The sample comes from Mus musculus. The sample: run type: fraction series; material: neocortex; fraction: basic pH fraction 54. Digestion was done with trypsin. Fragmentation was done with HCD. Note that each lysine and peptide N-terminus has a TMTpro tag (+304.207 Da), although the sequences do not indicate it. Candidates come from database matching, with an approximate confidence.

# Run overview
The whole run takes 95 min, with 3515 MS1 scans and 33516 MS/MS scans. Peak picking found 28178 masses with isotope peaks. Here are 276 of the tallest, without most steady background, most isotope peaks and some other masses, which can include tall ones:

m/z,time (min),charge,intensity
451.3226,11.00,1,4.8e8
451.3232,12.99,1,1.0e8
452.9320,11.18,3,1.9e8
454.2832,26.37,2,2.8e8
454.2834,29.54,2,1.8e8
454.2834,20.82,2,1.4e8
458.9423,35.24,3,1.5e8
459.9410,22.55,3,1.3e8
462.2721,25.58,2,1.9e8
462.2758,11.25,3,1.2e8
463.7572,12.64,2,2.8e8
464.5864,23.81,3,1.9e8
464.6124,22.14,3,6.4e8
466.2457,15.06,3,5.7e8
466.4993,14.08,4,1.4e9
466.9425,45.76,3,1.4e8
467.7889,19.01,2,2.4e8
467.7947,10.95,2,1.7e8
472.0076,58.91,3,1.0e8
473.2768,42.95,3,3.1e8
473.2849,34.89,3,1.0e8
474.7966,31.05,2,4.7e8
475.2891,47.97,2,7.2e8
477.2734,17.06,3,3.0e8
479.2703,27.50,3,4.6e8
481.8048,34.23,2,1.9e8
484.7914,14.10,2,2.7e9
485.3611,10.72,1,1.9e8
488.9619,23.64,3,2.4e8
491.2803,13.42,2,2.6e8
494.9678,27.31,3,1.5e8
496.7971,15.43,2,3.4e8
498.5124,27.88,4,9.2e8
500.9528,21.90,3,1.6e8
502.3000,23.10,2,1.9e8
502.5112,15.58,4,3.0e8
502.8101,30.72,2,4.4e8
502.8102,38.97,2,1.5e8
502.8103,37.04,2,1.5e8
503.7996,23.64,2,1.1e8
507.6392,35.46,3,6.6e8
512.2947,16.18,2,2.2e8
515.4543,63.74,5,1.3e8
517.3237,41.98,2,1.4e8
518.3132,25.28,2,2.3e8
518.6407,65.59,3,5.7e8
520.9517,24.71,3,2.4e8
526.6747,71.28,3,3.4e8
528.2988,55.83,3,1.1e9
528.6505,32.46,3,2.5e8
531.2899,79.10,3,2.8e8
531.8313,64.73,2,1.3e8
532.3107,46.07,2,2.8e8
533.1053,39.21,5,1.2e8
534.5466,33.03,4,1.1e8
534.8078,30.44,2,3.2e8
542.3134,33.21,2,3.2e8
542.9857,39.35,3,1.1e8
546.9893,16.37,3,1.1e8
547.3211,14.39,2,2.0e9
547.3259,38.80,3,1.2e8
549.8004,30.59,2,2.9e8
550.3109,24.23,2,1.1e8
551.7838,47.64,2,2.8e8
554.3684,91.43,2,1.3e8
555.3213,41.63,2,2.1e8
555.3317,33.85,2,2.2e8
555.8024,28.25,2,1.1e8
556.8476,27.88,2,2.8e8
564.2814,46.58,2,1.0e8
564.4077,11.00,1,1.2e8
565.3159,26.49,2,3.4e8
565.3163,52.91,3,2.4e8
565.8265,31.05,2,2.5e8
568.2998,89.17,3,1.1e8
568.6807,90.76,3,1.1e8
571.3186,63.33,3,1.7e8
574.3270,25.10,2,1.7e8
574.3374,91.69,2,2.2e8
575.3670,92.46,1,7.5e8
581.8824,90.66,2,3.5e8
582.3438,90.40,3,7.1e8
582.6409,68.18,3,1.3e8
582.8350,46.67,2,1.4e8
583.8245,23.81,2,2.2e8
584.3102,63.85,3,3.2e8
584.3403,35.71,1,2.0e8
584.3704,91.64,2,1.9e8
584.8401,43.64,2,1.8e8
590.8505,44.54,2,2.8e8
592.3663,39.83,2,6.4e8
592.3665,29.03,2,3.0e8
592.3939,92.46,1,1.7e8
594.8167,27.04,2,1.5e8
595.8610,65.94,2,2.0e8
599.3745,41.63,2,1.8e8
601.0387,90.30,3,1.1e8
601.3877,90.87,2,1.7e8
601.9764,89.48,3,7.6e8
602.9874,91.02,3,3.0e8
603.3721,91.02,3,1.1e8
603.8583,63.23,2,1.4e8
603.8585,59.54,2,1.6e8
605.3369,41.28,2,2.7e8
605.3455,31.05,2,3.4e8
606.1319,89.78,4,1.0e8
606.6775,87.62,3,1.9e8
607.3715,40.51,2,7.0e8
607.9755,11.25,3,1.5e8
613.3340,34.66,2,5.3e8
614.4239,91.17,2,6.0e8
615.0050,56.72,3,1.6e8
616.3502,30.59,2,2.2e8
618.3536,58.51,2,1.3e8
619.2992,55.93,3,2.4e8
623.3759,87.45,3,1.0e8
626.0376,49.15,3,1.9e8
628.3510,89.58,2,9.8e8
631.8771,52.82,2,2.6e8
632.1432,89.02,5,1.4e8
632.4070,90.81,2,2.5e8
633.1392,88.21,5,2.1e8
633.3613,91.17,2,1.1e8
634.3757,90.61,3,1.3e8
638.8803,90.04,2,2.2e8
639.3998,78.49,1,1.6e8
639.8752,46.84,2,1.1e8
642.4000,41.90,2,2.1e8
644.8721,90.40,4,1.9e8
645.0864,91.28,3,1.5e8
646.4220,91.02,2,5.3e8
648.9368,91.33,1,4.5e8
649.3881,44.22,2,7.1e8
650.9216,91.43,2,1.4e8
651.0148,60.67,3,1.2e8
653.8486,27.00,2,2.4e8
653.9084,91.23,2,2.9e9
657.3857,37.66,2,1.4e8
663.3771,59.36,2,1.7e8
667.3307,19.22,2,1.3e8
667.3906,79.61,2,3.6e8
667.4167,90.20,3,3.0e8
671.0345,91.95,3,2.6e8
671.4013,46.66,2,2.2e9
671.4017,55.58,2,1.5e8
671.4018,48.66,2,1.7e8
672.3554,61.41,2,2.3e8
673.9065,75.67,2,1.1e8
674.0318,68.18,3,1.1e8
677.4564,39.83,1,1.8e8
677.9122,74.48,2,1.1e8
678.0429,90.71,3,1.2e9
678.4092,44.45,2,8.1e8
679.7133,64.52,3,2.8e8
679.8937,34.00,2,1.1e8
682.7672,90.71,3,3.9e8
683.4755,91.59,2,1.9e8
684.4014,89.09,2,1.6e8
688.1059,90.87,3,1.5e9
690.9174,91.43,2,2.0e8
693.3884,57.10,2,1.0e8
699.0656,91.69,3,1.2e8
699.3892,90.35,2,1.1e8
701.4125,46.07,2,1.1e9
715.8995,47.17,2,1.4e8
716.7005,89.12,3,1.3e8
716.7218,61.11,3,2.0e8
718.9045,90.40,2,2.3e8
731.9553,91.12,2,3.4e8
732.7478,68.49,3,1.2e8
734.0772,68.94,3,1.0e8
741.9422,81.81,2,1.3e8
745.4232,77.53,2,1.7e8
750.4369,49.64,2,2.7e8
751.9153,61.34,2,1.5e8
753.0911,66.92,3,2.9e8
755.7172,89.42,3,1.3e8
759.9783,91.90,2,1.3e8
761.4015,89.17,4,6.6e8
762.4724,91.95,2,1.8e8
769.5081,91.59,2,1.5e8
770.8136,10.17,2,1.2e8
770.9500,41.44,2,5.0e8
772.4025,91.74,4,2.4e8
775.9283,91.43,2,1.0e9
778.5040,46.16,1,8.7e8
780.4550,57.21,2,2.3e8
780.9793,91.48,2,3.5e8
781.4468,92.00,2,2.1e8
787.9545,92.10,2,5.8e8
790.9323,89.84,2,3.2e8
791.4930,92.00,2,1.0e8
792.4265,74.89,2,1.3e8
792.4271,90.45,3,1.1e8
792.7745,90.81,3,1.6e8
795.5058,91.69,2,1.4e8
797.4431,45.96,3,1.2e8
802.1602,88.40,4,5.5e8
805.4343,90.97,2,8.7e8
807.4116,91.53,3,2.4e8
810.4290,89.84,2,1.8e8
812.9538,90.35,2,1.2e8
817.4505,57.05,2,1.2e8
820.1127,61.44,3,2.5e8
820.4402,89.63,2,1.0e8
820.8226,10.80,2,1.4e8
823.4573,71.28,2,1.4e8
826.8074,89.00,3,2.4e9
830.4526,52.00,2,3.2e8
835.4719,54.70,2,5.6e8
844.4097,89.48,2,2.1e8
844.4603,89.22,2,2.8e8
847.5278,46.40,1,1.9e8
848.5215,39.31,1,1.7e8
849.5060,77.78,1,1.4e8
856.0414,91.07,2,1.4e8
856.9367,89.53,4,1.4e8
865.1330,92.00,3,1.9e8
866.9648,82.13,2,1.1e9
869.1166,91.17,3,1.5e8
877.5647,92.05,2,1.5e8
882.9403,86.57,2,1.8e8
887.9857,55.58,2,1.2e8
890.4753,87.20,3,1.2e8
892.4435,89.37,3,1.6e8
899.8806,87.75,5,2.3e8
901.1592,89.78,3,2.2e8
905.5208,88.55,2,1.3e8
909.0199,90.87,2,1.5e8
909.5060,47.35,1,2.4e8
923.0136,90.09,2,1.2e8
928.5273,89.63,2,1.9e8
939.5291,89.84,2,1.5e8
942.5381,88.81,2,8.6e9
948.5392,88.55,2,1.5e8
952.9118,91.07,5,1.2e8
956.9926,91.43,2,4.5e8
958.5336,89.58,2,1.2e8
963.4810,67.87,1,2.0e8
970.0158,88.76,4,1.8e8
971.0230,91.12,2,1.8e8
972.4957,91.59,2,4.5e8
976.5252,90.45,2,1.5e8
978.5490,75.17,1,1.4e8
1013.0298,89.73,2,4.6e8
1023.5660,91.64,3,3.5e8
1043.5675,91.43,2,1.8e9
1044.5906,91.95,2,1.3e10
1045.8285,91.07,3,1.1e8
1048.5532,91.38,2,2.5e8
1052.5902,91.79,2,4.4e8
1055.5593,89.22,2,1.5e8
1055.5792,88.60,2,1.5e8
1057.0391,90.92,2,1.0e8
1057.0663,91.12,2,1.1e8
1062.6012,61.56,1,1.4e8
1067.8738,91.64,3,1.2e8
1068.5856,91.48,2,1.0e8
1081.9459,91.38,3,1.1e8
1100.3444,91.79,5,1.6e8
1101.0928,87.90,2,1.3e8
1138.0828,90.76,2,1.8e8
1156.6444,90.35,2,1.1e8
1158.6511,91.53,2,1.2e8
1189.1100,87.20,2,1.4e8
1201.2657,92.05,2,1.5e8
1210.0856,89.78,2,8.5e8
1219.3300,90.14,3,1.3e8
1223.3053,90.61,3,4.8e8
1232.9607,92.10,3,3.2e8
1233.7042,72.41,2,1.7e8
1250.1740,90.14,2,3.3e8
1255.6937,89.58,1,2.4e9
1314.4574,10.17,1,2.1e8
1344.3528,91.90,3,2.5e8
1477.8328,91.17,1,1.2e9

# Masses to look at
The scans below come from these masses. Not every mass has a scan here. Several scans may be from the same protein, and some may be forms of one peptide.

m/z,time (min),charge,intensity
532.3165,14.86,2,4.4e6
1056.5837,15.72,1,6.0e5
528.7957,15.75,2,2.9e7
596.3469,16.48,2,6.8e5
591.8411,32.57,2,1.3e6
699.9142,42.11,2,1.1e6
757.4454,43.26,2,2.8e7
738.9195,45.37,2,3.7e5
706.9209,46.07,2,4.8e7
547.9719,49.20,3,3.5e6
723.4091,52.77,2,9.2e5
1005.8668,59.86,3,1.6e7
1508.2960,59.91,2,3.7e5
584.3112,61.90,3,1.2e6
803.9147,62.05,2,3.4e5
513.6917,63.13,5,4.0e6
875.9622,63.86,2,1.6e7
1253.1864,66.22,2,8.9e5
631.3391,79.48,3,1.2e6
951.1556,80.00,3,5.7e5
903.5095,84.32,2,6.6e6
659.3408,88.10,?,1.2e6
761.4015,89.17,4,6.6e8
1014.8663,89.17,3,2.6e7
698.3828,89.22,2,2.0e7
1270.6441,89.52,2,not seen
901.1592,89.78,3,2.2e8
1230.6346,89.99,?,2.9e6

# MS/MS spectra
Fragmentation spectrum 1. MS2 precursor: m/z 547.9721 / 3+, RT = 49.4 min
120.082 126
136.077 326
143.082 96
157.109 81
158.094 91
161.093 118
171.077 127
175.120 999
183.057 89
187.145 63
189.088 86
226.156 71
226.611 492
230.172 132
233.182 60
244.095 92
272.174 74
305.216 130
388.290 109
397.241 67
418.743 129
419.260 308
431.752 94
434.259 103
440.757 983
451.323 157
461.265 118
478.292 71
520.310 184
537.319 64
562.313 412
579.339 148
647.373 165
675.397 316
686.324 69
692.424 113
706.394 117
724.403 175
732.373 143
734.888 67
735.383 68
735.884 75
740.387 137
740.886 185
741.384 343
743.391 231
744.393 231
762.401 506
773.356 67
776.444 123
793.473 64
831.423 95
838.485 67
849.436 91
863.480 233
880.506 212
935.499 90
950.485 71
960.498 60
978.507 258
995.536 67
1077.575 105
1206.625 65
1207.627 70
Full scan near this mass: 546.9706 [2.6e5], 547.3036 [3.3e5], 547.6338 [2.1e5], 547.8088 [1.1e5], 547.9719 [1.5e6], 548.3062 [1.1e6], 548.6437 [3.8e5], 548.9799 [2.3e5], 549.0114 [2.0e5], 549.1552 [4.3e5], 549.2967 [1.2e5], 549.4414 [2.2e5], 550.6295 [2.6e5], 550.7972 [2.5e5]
Annotation: 175.120 (y1), 478.292 (y3), 579.339 (y4), 692.424 (y5), 793.473 (y6), 397.241 (y6++), 880.506 (y7), 440.757 (y7++), 995.536 (y8), 419.260 (b1), 647.373 (b3), 762.401 (b4), 849.436 (b5), 950.485 (b6), 157.109 (y1-H2O), 158.094 (y1-NH3), 461.265 (y3-NH3), 562.313 (y4-NH3), 675.397 (y5-NH3), 776.444 (y6-NH3), 863.480 (y7-NH3), 431.752 (y7-H2O++), 978.507 (y8-NH3), 1077.575 (y9-NH3), 1206.625 (y10-NH3), 744.393 (b4-H2O), 831.423 (b5-H2O), 520.310 (a2), 161.093 (ST-CO internal), 171.077 (ST-H2O internal), 189.088 (ST internal), 120.082 (Imm-F), 305.216 (intact tag), 1207.627 (y10-NH3 isotope)
Putative peptide: NEVDSTLTFRR (0.99)
Protein: Succinate dehydrogenase [ubiquinone] iron-sulfur subunit, mitochondrial (Sdhb, Q9CQA3)

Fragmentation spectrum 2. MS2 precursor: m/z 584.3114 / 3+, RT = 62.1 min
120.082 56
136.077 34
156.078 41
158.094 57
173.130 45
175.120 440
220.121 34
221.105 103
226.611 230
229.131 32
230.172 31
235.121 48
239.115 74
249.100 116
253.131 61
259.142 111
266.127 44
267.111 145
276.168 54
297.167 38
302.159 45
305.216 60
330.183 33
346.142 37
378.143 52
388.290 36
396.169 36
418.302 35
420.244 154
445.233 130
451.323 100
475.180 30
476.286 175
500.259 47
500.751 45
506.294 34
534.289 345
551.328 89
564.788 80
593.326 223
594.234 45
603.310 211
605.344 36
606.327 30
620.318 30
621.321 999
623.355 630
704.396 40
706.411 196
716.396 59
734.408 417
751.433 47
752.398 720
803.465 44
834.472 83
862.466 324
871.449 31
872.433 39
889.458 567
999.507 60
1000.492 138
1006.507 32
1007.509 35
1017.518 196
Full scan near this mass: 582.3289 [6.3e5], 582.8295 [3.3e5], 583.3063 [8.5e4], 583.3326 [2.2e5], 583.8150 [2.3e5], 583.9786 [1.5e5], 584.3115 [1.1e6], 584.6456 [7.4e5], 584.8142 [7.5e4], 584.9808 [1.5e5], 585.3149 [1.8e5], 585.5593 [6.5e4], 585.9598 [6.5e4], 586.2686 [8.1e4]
Annotation: 175.120 (y1), 276.168 (y2), 476.286 (y4), 623.355 (y5), 752.398 (y6), 889.458 (y7), 445.233 (y7++), 1017.518 (y8), 420.244 (b1), 534.289 (b2), 621.321 (b3), 734.408 (b4), 862.466 (b5), 564.788 (b7++), 158.094 (y1-NH3), 259.142 (y2-NH3), 605.344 (y5-H2O), 606.327 (y5-NH3), 871.449 (y7-H2O), 872.433 (y7-NH3), 1000.492 (y8-NH3), 500.751 (y8-NH3++), 603.310 (b3-H2O), 716.396 (b4-H2O), 506.294 (a2), 593.326 (a3), 706.411 (a4), 834.472 (a5), 239.115 (HE-CO internal), 249.100 (HE-H2O internal), 266.127 (QH internal), 267.111 (HE internal), 120.082 (Imm-F), 305.216 (intact tag)
Putative peptide: DNSIQHEFSLTR (0.99)
Protein: Thy-1 membrane glycoprotein (Thy1, P01831)

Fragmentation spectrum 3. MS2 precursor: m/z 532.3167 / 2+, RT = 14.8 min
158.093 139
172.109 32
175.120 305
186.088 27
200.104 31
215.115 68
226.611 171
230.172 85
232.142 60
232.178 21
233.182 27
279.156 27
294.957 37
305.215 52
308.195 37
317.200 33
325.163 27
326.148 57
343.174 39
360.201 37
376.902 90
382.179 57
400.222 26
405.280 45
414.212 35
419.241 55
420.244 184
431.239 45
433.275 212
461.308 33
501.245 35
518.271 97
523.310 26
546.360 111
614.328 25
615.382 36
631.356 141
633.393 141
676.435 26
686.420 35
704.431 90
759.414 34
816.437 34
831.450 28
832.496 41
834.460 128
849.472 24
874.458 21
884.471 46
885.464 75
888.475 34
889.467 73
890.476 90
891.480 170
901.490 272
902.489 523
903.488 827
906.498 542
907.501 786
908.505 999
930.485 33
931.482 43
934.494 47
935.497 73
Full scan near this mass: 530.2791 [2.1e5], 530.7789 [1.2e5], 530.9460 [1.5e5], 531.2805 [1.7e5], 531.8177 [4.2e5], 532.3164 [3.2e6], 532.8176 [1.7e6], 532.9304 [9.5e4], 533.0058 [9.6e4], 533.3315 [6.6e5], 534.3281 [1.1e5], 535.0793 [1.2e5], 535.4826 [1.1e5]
Annotation: 175.120 (y1), 232.142 (y2), 360.201 (y3), 431.239 (y4), 518.271 (y5), 631.356 (y6), 433.275 (b1), 546.360 (b2), 633.393 (b3), 704.431 (b4), 832.496 (b5), 158.093 (y1-NH3), 215.115 (y2-NH3), 343.174 (y3-NH3), 414.212 (y4-NH3), 501.245 (y5-NH3), 614.328 (y6-NH3), 615.382 (b3-H2O), 686.420 (b4-H2O), 405.280 (a1), 676.435 (a4), 523.310 (precursor-H2O++), 400.222 (ISAQ internal), 305.215 (intact tag)
Putative peptide: QISAQGR (0.99)
Protein: Serine/threonine-protein kinase DCLK2 (Dclk2, Q6PGN3)

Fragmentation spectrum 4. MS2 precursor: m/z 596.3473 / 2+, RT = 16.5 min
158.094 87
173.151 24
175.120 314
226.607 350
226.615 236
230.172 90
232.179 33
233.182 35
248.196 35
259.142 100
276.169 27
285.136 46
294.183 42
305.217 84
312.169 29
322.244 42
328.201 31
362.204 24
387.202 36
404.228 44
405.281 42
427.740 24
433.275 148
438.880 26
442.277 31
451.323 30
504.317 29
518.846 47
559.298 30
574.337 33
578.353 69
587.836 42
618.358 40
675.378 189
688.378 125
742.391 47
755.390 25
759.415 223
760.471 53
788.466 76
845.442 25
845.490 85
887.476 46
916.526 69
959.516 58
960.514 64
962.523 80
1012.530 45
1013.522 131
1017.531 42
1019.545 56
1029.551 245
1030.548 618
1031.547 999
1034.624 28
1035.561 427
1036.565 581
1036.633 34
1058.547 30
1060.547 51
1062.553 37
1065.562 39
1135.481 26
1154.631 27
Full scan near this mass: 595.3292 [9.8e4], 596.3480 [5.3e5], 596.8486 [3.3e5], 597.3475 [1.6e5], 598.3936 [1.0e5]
Annotation: 175.120 (y1), 276.169 (y2), 404.228 (y4), 574.337 (y6), 688.378 (y8), 759.415 (y9), 433.275 (b1), 504.317 (b2), 618.358 (b4), 675.378 (b5), 788.466 (b6), 845.490 (b7), 916.526 (b8), 158.094 (y1-NH3), 259.142 (y2-NH3), 387.202 (y4-NH3), 742.391 (y9-NH3), 405.281 (a1), 760.471 (a6), 587.836 (precursor-NH3++), 305.217 (intact tag)
Putative peptide: QAGGGLGATR (0.99)
Protein: Protein DENND6B (Dennd6b, Q9D9V7)

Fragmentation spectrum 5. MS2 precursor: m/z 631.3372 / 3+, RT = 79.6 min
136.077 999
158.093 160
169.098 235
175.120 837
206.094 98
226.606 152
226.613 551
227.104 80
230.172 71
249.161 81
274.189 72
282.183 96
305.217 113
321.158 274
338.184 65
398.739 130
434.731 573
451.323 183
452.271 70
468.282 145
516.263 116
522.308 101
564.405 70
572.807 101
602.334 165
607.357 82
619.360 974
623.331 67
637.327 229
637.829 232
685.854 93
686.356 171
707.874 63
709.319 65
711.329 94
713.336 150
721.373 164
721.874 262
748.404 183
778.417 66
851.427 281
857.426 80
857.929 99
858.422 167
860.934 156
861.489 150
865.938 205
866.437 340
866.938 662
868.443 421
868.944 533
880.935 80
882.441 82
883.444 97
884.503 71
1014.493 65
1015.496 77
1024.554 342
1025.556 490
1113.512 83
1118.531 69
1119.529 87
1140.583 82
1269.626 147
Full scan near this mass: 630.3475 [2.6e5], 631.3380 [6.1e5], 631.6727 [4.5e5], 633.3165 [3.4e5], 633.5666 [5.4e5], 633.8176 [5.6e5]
Annotation: 175.120 (y1), 338.184 (y2), 522.308 (y4), 619.360 (y5), 748.404 (y6), 861.489 (y7), 1024.554 (y8), 468.282 (b1), 434.731 (b4++), 516.263 (b5++), 572.807 (b6++), 637.327 (b7++), 685.854 (b8++), 721.373 (b9++), 158.093 (y1-NH3), 321.158 (y2-NH3), 602.334 (y5-NH3), 607.357 (b2-NH3), 851.427 (b4-NH3), 1014.493 (b5-NH3), 169.098 (PA internal), 227.104 (EP internal), 282.183 (PAL internal), 136.077 (Imm-Y), 305.217 (intact tag), 637.829 (b7++ isotope), 721.874 (b9++ isotope), 1015.496 (b5-NH3 isotope)
Putative peptide: YREDYIEPALYR (0.99)
Protein: Lysine-specific demethylase 4A (Kdm4a, Q8BW72)

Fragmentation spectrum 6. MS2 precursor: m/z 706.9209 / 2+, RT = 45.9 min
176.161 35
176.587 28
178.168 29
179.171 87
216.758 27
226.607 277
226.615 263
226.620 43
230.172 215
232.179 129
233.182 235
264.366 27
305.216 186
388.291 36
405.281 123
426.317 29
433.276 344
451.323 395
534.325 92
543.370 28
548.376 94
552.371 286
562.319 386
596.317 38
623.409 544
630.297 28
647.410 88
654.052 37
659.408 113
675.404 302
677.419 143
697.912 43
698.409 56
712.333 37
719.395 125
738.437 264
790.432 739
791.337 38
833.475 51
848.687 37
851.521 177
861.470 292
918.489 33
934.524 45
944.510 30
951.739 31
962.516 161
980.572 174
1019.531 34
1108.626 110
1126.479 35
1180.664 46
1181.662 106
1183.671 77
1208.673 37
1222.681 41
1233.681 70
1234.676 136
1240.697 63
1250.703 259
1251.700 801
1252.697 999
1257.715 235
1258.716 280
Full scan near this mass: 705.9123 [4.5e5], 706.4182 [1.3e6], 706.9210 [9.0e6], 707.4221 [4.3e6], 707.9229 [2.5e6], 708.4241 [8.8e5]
Annotation: 451.323 (y1), 552.371 (y2), 623.409 (y3), 738.437 (y4), 851.521 (y5), 980.572 (y6), 433.276 (b1), 562.319 (b2), 675.404 (b3), 790.432 (b4), 861.470 (b5), 962.516 (b6), 944.510 (b6-H2O), 405.281 (a1), 534.325 (a2), 647.410 (a3), 833.475 (a5), 934.524 (a6), 697.912 (precursor-H2O++), 698.409 (precursor-NH3++), 305.216 (intact tag)
Putative peptide: QELDATK (0.99)
Protein: ERC protein 2 (Erc2, Q6PH08)

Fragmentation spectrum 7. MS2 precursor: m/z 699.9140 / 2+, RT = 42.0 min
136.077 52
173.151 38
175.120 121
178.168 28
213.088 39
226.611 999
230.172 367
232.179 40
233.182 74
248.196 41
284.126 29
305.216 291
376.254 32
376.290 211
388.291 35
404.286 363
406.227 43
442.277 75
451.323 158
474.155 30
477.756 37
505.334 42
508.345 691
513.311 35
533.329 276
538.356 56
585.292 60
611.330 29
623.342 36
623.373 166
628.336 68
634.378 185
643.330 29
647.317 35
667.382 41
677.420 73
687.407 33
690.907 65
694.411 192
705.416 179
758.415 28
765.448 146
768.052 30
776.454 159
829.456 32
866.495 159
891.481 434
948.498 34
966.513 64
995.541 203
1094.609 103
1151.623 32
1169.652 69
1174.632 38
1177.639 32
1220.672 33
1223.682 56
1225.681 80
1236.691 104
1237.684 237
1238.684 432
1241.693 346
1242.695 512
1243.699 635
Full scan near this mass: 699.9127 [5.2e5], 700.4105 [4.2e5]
Annotation: 451.323 (y1), 508.345 (y2), 623.373 (y3), 694.411 (y4), 765.448 (y5), 866.495 (y6), 995.541 (y7), 404.286 (b1), 533.329 (b2), 634.378 (b3), 705.416 (b4), 776.454 (b5), 891.481 (b6), 948.498 (b7), 687.407 (b4-H2O), 376.290 (a1), 505.334 (a2), 677.420 (a4), 690.907 (precursor-H2O++), 305.216 (intact tag)
Putative peptide: VETAADGK (0.99)
Protein: General transcription factor IIE subunit 1 (Gtf2e1, Q9D0D5)

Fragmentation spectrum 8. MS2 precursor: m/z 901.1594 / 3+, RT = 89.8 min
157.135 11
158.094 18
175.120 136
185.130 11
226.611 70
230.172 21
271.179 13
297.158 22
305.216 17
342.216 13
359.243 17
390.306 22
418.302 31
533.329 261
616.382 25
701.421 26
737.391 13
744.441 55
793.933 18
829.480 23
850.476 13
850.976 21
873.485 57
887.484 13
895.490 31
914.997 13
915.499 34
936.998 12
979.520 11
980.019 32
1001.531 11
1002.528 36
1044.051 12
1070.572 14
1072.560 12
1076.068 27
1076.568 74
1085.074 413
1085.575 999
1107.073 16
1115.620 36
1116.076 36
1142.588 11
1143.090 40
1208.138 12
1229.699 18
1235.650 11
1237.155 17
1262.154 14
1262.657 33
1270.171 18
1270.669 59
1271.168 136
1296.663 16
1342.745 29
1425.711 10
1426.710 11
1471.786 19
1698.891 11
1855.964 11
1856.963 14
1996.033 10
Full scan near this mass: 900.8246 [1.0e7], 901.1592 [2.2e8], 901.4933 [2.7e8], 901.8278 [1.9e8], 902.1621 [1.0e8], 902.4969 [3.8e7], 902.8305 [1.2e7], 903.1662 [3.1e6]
Annotation: 175.120 (y1), 359.243 (y3), 616.382 (y6), 744.441 (y7), 873.485 (y8), 1002.528 (y9), 1115.620 (y10), 1342.745 (y12), 1471.786 (y13), 936.998 (y17++), 1085.074 (y20++), 1142.588 (y21++), 418.302 (b1), 533.329 (b2), 701.421 (b4), 829.480 (b5), 737.391 (b11++), 793.933 (b12++), 850.476 (b13++), 914.997 (b14++), 979.520 (b15++), 158.094 (y1-NH3), 271.179 (y2-NH3), 342.216 (y3-NH3), 1855.964 (y17-NH3), 1076.068 (y20-H2O++), 1076.568 (y20-NH3++), 390.306 (a1), 895.490 (precursor-NH3+++), 157.135 (IA-CO internal), 185.130 (IA internal), 297.158 (PAQ internal), 305.216 (intact tag), 850.976 (b13++ isotope), 1085.575 (y20++ isotope), 1856.963 (y17-NH3 isotope)
Putative peptide: LDPAQSASRENLLEEQGSIALR (0.99)
Protein: Spectrin alpha chain, non-erythrocytic 1 (Sptan1, P16546)

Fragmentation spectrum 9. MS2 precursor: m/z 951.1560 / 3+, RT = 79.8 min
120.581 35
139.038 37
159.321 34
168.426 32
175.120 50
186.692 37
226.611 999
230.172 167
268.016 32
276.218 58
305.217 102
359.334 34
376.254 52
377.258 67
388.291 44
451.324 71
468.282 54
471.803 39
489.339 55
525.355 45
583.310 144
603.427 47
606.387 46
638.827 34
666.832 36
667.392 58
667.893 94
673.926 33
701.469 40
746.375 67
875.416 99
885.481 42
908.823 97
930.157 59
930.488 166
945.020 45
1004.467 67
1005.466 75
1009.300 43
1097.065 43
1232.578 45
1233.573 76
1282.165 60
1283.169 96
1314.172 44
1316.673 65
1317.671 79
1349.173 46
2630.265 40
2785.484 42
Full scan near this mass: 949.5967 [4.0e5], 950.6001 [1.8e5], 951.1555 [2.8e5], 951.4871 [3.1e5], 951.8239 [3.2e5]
Annotation: 451.324 (y1), 468.282 (b1), 583.310 (b2), 746.375 (b3), 875.416 (b4), 1004.467 (b5), 1232.578 (b7), 305.217 (intact tag), 1005.466 (b5 isotope)
Putative peptide: YDYEEVEAEGANKM[Oxidation]M[Oxidation]K (0.90)
Protein: Phosphoglucomutase-1 (Pgm1, Q9D0F9)

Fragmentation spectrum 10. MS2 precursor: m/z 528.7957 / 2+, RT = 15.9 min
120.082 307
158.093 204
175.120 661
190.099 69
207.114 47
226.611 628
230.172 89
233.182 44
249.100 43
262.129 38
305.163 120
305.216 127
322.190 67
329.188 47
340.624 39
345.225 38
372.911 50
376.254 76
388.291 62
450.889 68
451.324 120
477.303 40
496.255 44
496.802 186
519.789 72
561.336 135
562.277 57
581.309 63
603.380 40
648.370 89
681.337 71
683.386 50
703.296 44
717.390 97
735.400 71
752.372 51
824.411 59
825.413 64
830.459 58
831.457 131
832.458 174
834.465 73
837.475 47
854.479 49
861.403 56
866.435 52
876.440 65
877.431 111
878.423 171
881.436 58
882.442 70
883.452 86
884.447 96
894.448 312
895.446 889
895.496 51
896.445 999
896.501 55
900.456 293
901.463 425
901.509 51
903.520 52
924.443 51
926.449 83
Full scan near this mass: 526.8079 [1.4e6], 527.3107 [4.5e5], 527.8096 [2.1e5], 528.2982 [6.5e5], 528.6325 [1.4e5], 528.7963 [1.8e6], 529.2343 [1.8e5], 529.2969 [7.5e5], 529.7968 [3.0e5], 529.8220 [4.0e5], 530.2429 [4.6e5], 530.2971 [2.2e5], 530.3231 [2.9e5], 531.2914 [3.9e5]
Annotation: 175.120 (y1), 322.190 (y2), 496.255 (y4), 681.337 (y6), 376.254 (b1), 561.336 (b3), 648.370 (b4), 735.400 (b5), 158.093 (y1-NH3), 305.163 (y2-NH3), 717.390 (b5-H2O), 519.789 (precursor-H2O++), 120.082 (Imm-F), 305.216 (intact tag)
Putative peptide: AGQSSFR (0.98)
Protein: Isoform 7 of PALM2-AKAP2 fusion protein (Pakap, O54931-7)

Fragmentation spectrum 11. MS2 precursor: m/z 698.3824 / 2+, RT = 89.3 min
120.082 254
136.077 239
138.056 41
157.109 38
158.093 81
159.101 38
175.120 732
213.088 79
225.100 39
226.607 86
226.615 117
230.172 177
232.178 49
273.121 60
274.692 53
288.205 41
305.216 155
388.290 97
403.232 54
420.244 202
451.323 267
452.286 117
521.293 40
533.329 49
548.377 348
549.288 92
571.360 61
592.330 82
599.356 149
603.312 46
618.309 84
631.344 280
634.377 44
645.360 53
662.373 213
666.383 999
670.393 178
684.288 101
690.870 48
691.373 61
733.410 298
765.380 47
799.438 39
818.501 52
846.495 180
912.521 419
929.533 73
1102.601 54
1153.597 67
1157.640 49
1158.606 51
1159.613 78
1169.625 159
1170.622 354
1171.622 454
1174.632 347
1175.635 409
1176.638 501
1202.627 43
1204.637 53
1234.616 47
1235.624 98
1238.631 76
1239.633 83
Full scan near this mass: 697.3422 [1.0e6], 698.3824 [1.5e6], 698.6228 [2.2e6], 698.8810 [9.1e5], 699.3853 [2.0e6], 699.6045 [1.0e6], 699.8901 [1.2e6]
Annotation: 175.120 (y1), 403.232 (y3), 420.244 (b1), 533.329 (b2), 662.373 (b3), 733.410 (b4), 846.495 (b5), 157.109 (y1-H2O), 158.093 (y1-NH3), 273.121 (y2-NH3), 599.356 (y5-CH4SO), 670.393 (y6-CH4SO), 799.438 (y7-CH4SO), 912.521 (y8-CH4SO), 929.533 (b6-CH4SO), 1157.640 (b8-CH4SO), 634.377 (a3), 818.501 (a5), 666.383 (precursor-CH4SO++), 305.216 (intact tag)
Putative peptide: DLEALM[Oxidation]LDR (0.99)
Protein: Phosphoglucomutase-1 (Pgm1, Q9D0F9)

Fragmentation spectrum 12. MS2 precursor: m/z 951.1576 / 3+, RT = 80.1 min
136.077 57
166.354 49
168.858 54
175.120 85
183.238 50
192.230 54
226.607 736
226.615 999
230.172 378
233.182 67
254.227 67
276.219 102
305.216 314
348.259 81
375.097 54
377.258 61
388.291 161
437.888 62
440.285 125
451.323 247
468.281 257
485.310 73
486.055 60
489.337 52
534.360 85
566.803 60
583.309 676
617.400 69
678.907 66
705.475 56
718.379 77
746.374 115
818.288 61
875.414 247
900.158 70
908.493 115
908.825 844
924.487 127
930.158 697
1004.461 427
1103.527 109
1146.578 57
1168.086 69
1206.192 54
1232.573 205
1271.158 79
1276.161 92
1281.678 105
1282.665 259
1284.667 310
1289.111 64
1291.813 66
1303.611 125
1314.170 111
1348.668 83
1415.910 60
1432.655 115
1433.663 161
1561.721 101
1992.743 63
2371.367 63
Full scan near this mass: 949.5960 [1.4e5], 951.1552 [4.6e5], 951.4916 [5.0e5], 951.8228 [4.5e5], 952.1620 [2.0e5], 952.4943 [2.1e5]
Same precursor as scan 9 and at about the same time. Recurring here: scan 9's b1, b2, b3, b4, b5, b7 and y1.
Annotation: 451.323 (y1), 468.281 (b1), 583.309 (b2), 746.374 (b3), 875.414 (b4), 1004.461 (b5), 1103.527 (b6), 1232.573 (b7), 1303.611 (b8), 1432.655 (b9), 534.360 (y2-CH4SO), 440.285 (a1), 718.379 (a3), 136.077 (Imm-Y), 305.216 (intact tag), 1433.663 (b9 isotope)
Putative peptide: YDYEEVEAEGANKM[Oxidation]M[Oxidation]K (0.99)
Protein: Phosphoglucomutase-1 (Pgm1, Q9D0F9)

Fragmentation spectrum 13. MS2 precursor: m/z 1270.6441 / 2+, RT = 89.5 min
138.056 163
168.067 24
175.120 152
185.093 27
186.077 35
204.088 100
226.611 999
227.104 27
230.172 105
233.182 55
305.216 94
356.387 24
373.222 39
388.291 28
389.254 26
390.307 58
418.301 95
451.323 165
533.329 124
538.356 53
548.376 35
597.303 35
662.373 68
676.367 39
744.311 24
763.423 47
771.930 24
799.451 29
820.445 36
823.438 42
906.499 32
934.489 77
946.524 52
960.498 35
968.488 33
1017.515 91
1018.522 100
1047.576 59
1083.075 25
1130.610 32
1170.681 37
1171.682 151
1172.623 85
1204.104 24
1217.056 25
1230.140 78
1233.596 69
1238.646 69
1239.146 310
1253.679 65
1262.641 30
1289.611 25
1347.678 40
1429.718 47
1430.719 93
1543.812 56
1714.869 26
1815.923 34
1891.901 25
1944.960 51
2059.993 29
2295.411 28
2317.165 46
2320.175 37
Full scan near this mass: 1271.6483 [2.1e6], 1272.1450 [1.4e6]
Annotation: 175.120 (y1), 389.254 (y3), 676.367 (y6), 823.438 (y7), 960.498 (y8), 1017.515 (y9), 1233.596 (y11), 418.301 (b1), 533.329 (b2), 662.373 (b3), 763.423 (b4), 820.445 (b5), 934.489 (b6), 1047.576 (b7), 968.488 (b15++), 1429.718 (y13-CH4SO), 1130.610 (b8-CH4SO), 390.307 (a1), 906.499 (a6), 1238.646 (precursor-CH4SO++), 305.216 (intact tag), 1018.522 (y9 isotope)
Putative peptide: LDETGNLM[Oxidation]ISEGHFASETIR (0.99)
Protein: Spectrin alpha chain, non-erythrocytic 1 (Sptan1, P16546)

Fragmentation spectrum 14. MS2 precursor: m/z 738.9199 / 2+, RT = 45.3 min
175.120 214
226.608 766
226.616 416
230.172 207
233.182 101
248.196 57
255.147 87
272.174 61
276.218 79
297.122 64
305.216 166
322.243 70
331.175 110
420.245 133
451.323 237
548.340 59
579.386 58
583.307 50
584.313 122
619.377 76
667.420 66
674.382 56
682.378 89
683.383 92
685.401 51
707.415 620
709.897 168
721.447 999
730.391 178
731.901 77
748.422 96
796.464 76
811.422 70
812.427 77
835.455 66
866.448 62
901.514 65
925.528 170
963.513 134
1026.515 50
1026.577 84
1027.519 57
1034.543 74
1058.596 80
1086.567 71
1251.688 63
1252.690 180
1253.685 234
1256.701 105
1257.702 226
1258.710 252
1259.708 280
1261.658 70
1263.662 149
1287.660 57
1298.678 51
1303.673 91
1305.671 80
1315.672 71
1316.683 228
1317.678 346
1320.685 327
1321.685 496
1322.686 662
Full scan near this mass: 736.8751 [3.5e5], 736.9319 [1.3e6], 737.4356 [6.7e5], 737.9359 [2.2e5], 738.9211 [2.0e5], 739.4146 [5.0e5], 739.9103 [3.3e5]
Annotation: 451.323 (y1), 579.386 (y2), 420.245 (b1), 583.307 (b2), 682.378 (b3), 811.422 (b4), 1026.515 (b6), 305.216 (intact tag), 1027.519 (b6 isotope)
Putative peptide: DYVESQK (0.90)
Protein: Ras-related protein Rab-37 (Rab37, Q9JKM7)

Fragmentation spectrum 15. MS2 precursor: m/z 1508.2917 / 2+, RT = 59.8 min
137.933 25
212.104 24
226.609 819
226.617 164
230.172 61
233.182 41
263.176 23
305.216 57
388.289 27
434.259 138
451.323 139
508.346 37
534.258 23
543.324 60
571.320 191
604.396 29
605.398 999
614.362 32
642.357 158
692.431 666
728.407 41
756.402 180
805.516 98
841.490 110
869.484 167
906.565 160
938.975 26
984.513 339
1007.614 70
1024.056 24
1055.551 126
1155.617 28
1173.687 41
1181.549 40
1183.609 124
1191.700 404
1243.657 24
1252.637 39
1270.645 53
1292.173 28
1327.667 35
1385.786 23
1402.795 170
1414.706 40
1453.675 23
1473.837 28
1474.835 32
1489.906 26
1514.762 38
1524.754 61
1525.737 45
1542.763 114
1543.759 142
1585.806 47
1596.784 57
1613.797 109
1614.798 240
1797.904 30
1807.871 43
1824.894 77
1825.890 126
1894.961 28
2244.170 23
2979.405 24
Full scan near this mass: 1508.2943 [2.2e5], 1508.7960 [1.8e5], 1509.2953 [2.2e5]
Annotation: 451.323 (y1), 508.346 (y2), 605.398 (y3), 692.431 (y4), 805.516 (y5), 906.565 (y6), 1007.614 (y7), 1191.700 (y9), 1402.795 (y11), 1473.837 (y12), 434.259 (b1), 571.320 (b2), 642.357 (b3), 756.402 (b4), 869.484 (b5), 984.513 (b6), 1055.551 (b7), 1183.609 (b8), 1270.645 (b9), 1327.667 (b10), 1414.706 (b11), 1542.763 (b12), 1613.797 (b13), 1824.894 (b15), 1173.687 (y9-H2O), 1252.637 (b9-H2O), 1524.754 (b12-H2O), 1525.737 (b12-NH3), 1807.871 (b15-NH3), 543.324 (a2), 614.362 (a3), 728.407 (a4), 841.490 (a5), 1155.617 (a8), 1514.762 (a12), 1585.806 (a13), 212.104 (PN internal), 305.216 (intact tag), 1474.835 (y12 isotope), 1543.759 (b12 isotope), 1825.890 (b15 isotope)
Putative peptide: EHANIDAQSGSQAPNPSTTISPGK (0.99)
Protein: NAD-dependent protein deacetylase sirtuin-2 (Sirt2, Q8VDQ8)

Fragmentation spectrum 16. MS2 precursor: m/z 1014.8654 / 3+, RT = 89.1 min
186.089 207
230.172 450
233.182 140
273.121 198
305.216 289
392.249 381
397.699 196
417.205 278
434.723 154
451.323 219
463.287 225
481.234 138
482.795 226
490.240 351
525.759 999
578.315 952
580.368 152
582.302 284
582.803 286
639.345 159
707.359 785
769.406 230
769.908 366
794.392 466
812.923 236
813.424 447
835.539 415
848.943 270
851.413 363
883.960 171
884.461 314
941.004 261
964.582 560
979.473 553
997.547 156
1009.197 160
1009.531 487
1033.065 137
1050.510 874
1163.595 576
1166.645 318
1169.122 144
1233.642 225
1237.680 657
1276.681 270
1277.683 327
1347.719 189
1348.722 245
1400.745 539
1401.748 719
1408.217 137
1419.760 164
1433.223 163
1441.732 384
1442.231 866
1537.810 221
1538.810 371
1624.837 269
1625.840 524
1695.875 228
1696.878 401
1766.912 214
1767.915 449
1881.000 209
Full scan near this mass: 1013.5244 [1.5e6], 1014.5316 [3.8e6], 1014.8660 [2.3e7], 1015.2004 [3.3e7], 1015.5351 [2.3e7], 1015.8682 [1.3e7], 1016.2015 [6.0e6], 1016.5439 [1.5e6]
Annotation: 451.323 (y1), 580.368 (y2), 835.539 (y4), 964.582 (y5), 482.795 (y5++), 1166.645 (y7), 1237.680 (y8), 1400.745 (y9), 1537.810 (y10), 769.406 (y10++), 1624.837 (y11), 812.923 (y11++), 1695.875 (y12), 1766.912 (y13), 883.960 (y13++), 392.249 (b1), 463.287 (b2), 578.315 (b3), 707.359 (b4), 794.392 (b5), 851.413 (b6), 979.473 (b7), 1050.510 (b8), 1163.595 (b9), 1276.681 (b10), 1347.719 (b11), 1009.197 (precursor-NH3+++), 186.089 (GQ internal), 273.121 (SGQ internal), 305.216 (intact tag), 769.908 (y10++ isotope), 813.424 (y11++ isotope), 884.461 (y13++ isotope), 1009.531 (precursor-NH3+++ isotope), 1277.683 (b10 isotope), 1348.722 (b11 isotope), 1401.748 (y9 isotope), 1538.810 (y10 isotope), 1625.840 (y11 isotope), 1696.878 (y12 isotope), 1767.915 (y13 isotope)
Putative peptide: SADESGQALLAASHYASDEVREK (0.99)
Protein: Spectrin alpha chain, non-erythrocytic 1 (Sptan1, P16546)

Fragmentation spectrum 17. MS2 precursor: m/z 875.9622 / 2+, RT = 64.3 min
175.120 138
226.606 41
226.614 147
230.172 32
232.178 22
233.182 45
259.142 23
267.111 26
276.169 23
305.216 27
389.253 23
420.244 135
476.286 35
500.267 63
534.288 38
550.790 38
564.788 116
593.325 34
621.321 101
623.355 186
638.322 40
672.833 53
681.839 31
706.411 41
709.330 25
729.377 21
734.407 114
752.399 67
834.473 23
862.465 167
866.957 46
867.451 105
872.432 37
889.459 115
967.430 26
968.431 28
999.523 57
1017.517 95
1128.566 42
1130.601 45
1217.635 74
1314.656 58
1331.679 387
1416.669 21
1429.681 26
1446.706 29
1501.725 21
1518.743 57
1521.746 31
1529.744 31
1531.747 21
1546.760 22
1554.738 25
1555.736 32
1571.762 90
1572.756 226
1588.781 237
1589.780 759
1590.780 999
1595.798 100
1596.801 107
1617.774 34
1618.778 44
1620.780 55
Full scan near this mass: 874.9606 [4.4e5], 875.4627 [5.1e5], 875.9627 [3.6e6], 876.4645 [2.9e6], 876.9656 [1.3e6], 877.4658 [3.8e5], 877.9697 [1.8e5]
Same neutral mass as scan 2, at another charge, but 2 min later. Recurring here: scan 2's b7++, y1, y2, y4, y5, y6, y7 and y8.
Annotation: 175.120 (y1), 276.169 (y2), 389.253 (y3), 476.286 (y4), 623.355 (y5), 752.399 (y6), 889.459 (y7), 1017.517 (y8), 1130.601 (y9), 1217.635 (y10), 1331.679 (y11), 420.244 (b1), 534.288 (b2), 621.321 (b3), 734.407 (b4), 862.465 (b5), 999.523 (b6), 500.267 (b6++), 1128.566 (b7), 564.788 (b7++), 638.322 (b8++), 681.839 (b9++), 259.142 (y2-NH3), 872.432 (y7-NH3), 1314.656 (y11-NH3), 672.833 (b9-H2O++), 729.377 (b10-H2O++), 593.325 (a3), 706.411 (a4), 834.473 (a5), 866.957 (precursor-H2O++), 867.451 (precursor-NH3++), 267.111 (HE internal), 305.216 (intact tag)
Putative peptide: DNSIQHEFSLTR (0.99)
Protein: Thy-1 membrane glycoprotein (Thy1, P01831)

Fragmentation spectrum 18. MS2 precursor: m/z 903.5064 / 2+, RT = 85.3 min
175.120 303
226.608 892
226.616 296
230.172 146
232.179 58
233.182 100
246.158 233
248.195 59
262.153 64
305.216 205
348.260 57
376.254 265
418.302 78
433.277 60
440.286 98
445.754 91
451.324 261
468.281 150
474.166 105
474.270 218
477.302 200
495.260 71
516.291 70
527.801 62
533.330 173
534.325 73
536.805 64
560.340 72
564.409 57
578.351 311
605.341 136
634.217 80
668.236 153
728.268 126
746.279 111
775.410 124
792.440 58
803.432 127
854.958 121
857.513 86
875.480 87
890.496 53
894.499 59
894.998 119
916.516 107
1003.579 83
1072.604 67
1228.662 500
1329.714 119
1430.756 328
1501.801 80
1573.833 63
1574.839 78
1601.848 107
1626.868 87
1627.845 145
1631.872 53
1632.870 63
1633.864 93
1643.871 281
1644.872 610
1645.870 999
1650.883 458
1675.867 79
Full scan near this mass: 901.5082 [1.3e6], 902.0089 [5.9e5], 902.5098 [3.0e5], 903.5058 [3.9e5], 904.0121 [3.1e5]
Annotation: 175.120 (y1), 246.158 (y2), 474.270 (y4), 803.432 (y7), 916.516 (y8), 1228.662 (y11), 1329.714 (y12), 1430.756 (y13), 376.254 (b1), 477.302 (b2), 578.351 (b3), 890.496 (b6), 1003.579 (b7), 560.340 (b3-H2O), 1072.604 (b8-H2O), 348.260 (a1), 894.499 (precursor-H2O++), 894.998 (precursor-NH3++), 305.216 (intact tag)
Putative peptide: ATTPSQLSIEVEAR (0.99)
Protein: NHS-like protein 2 (Nhsl2, B1AXH1)

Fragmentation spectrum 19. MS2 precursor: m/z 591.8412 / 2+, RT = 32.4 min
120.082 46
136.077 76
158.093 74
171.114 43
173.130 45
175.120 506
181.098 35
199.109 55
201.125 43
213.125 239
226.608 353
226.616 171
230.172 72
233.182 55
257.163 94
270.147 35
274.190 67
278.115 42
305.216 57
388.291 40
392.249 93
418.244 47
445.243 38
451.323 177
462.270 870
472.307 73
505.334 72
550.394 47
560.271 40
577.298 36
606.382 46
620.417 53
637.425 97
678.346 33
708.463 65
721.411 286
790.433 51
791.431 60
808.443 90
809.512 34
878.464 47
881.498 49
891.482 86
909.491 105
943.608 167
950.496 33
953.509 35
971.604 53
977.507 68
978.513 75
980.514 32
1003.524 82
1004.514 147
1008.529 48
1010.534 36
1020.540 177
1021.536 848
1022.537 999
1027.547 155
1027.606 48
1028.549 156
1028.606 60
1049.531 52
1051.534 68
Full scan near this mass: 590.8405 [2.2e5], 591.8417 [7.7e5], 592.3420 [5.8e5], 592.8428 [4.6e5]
Annotation: 175.120 (y1), 274.190 (y2), 462.270 (y4), 577.298 (y5), 678.346 (y6), 791.431 (y7), 392.249 (b1), 505.334 (b2), 606.382 (b3), 721.411 (b4), 808.443 (b5), 909.491 (b6), 158.093 (y1-NH3), 257.163 (y2-NH3), 445.243 (y4-NH3), 560.271 (y5-NH3), 790.433 (b5-H2O), 891.482 (b6-H2O), 881.498 (a6), 305.216 (intact tag)
Putative peptide: SLTDSTVR (0.99)
Protein: DBH-like monooxygenase protein 1 (Moxd1, Q9CXI3)

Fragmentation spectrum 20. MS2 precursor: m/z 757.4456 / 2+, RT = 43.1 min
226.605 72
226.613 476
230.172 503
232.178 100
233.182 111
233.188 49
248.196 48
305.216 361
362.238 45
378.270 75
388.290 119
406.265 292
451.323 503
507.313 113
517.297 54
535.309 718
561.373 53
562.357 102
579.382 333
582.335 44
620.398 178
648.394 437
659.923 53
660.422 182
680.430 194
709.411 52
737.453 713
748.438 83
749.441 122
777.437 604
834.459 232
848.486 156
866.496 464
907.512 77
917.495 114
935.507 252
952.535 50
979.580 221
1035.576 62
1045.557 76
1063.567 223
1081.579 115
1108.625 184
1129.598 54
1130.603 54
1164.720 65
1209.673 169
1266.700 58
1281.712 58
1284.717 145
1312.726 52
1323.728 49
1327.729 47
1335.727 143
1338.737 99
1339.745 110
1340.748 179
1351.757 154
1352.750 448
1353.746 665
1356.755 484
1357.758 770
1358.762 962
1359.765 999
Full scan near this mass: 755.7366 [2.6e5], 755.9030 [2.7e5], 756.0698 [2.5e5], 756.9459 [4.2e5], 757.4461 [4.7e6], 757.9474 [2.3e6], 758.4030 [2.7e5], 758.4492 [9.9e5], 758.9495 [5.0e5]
Annotation: 451.323 (y1), 579.382 (y2), 680.430 (y3), 737.453 (y4), 866.496 (y5), 979.580 (y6), 1108.625 (y7), 406.265 (b1), 535.309 (b2), 648.394 (b3), 777.437 (b4), 834.459 (b5), 935.507 (b6), 1063.567 (b7), 561.373 (y2-H2O), 562.357 (y2-NH3), 848.486 (y5-H2O), 517.297 (b2-H2O), 917.495 (b6-H2O), 1045.557 (b7-H2O), 378.270 (a1), 507.313 (a2), 620.398 (a3), 749.441 (a4), 907.512 (a6), 1035.576 (a7), 748.438 (precursor-H2O++), 305.216 (intact tag)
Putative peptide: TEIEGTQK (0.99)
Protein: Protein-tyrosine kinase 2-beta (Ptk2b, Q9QVP9)

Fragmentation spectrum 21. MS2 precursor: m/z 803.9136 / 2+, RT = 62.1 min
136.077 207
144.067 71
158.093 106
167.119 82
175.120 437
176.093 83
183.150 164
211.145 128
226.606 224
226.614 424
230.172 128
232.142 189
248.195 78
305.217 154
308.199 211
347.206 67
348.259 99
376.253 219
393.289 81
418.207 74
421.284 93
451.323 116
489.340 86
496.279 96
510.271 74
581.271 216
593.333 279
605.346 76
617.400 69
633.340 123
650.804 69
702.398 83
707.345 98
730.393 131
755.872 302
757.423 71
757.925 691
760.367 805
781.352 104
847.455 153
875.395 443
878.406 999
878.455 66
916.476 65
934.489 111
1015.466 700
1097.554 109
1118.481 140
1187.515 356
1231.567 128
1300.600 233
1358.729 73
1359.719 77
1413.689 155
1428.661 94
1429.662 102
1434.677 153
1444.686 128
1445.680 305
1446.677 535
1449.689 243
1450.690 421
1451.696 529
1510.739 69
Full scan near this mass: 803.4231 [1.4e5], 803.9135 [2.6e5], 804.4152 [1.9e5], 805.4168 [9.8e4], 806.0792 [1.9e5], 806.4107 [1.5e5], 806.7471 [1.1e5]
Annotation: 175.120 (y1), 347.206 (y3), 510.271 (y4), 760.367 (y6), 875.395 (y7), 1118.481 (y10), 1231.567 (y11), 376.253 (b1), 489.340 (b2), 617.400 (b4), 847.455 (b6), 934.489 (b7), 1097.554 (b8), 158.093 (y1-NH3), 916.476 (b7-H2O), 348.259 (a1), 136.077 (Imm-Y), 305.217 (intact tag)
Putative peptide: ALGADDSYYTAR (0.99)
Protein: Tyrosine-protein kinase ZAP-70 (Zap70, P43404)

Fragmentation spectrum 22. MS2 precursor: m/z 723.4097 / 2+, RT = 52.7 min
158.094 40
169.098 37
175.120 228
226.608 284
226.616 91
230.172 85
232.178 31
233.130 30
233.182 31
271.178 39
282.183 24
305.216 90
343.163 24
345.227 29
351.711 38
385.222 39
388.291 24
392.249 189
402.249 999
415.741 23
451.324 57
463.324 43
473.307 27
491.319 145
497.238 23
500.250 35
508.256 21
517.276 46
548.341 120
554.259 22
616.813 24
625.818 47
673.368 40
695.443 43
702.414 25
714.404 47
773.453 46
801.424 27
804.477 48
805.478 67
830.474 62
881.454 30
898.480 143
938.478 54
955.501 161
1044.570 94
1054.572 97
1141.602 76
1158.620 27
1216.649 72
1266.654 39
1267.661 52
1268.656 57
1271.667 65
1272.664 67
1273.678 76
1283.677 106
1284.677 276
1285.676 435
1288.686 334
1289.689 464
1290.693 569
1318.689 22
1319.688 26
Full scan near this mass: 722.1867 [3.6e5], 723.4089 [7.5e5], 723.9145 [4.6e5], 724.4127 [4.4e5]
Annotation: 175.120 (y1), 345.227 (y3), 402.249 (y4), 517.276 (y5), 673.368 (y7), 801.424 (y9), 898.480 (y10), 955.501 (y11), 1054.572 (y12), 392.249 (b1), 491.319 (b2), 548.341 (b3), 702.414 (b5), 773.453 (b6), 830.474 (b7), 1044.570 (b9), 1158.620 (b11), 158.094 (y1-NH3), 271.178 (y2-NH3), 385.222 (y4-NH3), 500.250 (y5-NH3), 881.454 (y10-NH3), 938.478 (y11-NH3), 473.307 (b2-H2O), 463.324 (a2), 714.404 (precursor-H2O++), 343.163 (AGVD internal), 497.238 (PGAGVD internal), 305.216 (intact tag)
Putative peptide: SVGPGAGVDGGLR (0.99)
Protein: Zinc finger protein 316 (Znf316, Q6PGE4)

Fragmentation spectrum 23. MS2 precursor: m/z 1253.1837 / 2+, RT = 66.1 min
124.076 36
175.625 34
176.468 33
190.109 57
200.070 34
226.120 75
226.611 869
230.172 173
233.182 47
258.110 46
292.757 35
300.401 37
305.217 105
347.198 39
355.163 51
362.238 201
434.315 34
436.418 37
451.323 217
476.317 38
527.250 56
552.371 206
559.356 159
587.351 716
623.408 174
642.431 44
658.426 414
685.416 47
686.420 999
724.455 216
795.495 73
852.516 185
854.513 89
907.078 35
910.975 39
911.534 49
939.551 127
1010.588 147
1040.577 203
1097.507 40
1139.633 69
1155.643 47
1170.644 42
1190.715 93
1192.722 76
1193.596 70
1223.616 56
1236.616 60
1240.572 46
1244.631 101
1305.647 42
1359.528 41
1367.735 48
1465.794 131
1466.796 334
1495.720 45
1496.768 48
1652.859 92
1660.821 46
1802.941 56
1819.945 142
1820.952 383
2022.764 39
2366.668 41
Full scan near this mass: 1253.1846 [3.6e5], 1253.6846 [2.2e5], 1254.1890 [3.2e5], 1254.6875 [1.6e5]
Annotation: 451.323 (y1), 552.371 (y2), 623.408 (y3), 724.455 (y4), 795.495 (y5), 852.516 (y6), 939.551 (y7), 1010.588 (y8), 1139.633 (y9), 1465.794 (y12), 1819.945 (y16), 362.238 (b1), 587.351 (b3), 686.420 (b4), 854.513 (b6), 911.534 (b7), 1040.577 (b8), 559.356 (a3), 658.426 (a4), 226.120 (PQ internal), 258.110 (QE internal), 355.163 (PAGE internal), 527.250 (PTQEA internal), 305.217 (intact tag)
Putative peptide: GPQVPAGEPTQEASGATATK (0.99)
Protein: ATP-binding cassette sub-family D member 1 (Abcd1, P48410)

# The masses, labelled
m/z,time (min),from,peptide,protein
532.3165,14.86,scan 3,QISAQGR,Dclk2
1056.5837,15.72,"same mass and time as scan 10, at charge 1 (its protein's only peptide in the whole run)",AGQSSFR,Pakap (rests on one peptide)
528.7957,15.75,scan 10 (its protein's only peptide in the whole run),AGQSSFR,Pakap (rests on one peptide)
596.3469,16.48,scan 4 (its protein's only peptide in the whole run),QAGGGLGATR,Dennd6b (rests on one peptide)
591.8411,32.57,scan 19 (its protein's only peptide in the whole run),SLTDSTVR,Moxd1 (rests on one peptide)
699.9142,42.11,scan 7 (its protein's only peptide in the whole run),VETAADGK,Gtf2e1 (rests on one peptide)
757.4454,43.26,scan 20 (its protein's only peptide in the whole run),TEIEGTQK,Ptk2b (rests on one peptide)
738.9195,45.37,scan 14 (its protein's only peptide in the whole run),DYVESQK,Rab37 (rests on one peptide)
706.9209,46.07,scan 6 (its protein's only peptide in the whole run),QELDATK,Erc2 (rests on one peptide)
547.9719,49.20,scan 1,NEVDSTLTFRR,Sdhb
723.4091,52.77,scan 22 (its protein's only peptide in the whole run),SVGPGAGVDGGLR,Znf316 (rests on one peptide)
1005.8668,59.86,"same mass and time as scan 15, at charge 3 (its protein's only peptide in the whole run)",EHANIDAQSGSQAPNPSTTISPGK,Sirt2 (rests on one peptide)
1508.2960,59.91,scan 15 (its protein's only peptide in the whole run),EHANIDAQSGSQAPNPSTTISPGK,Sirt2 (rests on one peptide)
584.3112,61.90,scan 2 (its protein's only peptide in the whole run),DNSIQHEFSLTR,Thy1 (rests on one peptide)
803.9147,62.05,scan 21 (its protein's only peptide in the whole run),ALGADDSYYTAR,Zap70 (rests on one peptide)
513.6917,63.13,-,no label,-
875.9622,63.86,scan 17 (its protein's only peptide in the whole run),DNSIQHEFSLTR,Thy1 (rests on one peptide)
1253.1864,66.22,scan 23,GPQVPAGEPTQEASGATATK,Abcd1
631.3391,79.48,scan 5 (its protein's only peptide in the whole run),YREDYIEPALYR,Kdm4a (rests on one peptide)
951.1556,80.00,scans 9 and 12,YDYEEVEAEGANKM[Oxidation]M[Oxidation]K,Pgm1
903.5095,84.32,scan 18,ATTPSQLSIEVEAR,Nhsl2
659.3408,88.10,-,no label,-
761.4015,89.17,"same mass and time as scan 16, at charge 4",SADESGQALLAASHYASDEVREK,Sptan1
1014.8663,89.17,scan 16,SADESGQALLAASHYASDEVREK,Sptan1
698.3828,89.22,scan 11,DLEALM[Oxidation]LDR,Pgm1
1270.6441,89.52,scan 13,LDETGNLM[Oxidation]ISEGHFASETIR,Sptan1
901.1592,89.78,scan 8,LDPAQSASRENLLEEQGSIALR,Sptan1
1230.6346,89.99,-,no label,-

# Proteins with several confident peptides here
- Scans 8, 13 and 16: 3 peptides of Spectrin alpha chain, non-erythrocytic 1 (Sptan1, P16546). These scans cover residues 102-121, 419-441 and 1024-1045 of its 2472 residues.
- Scans 9, 11 and 12: 2 peptides of Phosphoglucomutase-1 (Pgm1, Q9D0F9). These scans cover residues 428-452 of its 562 residues.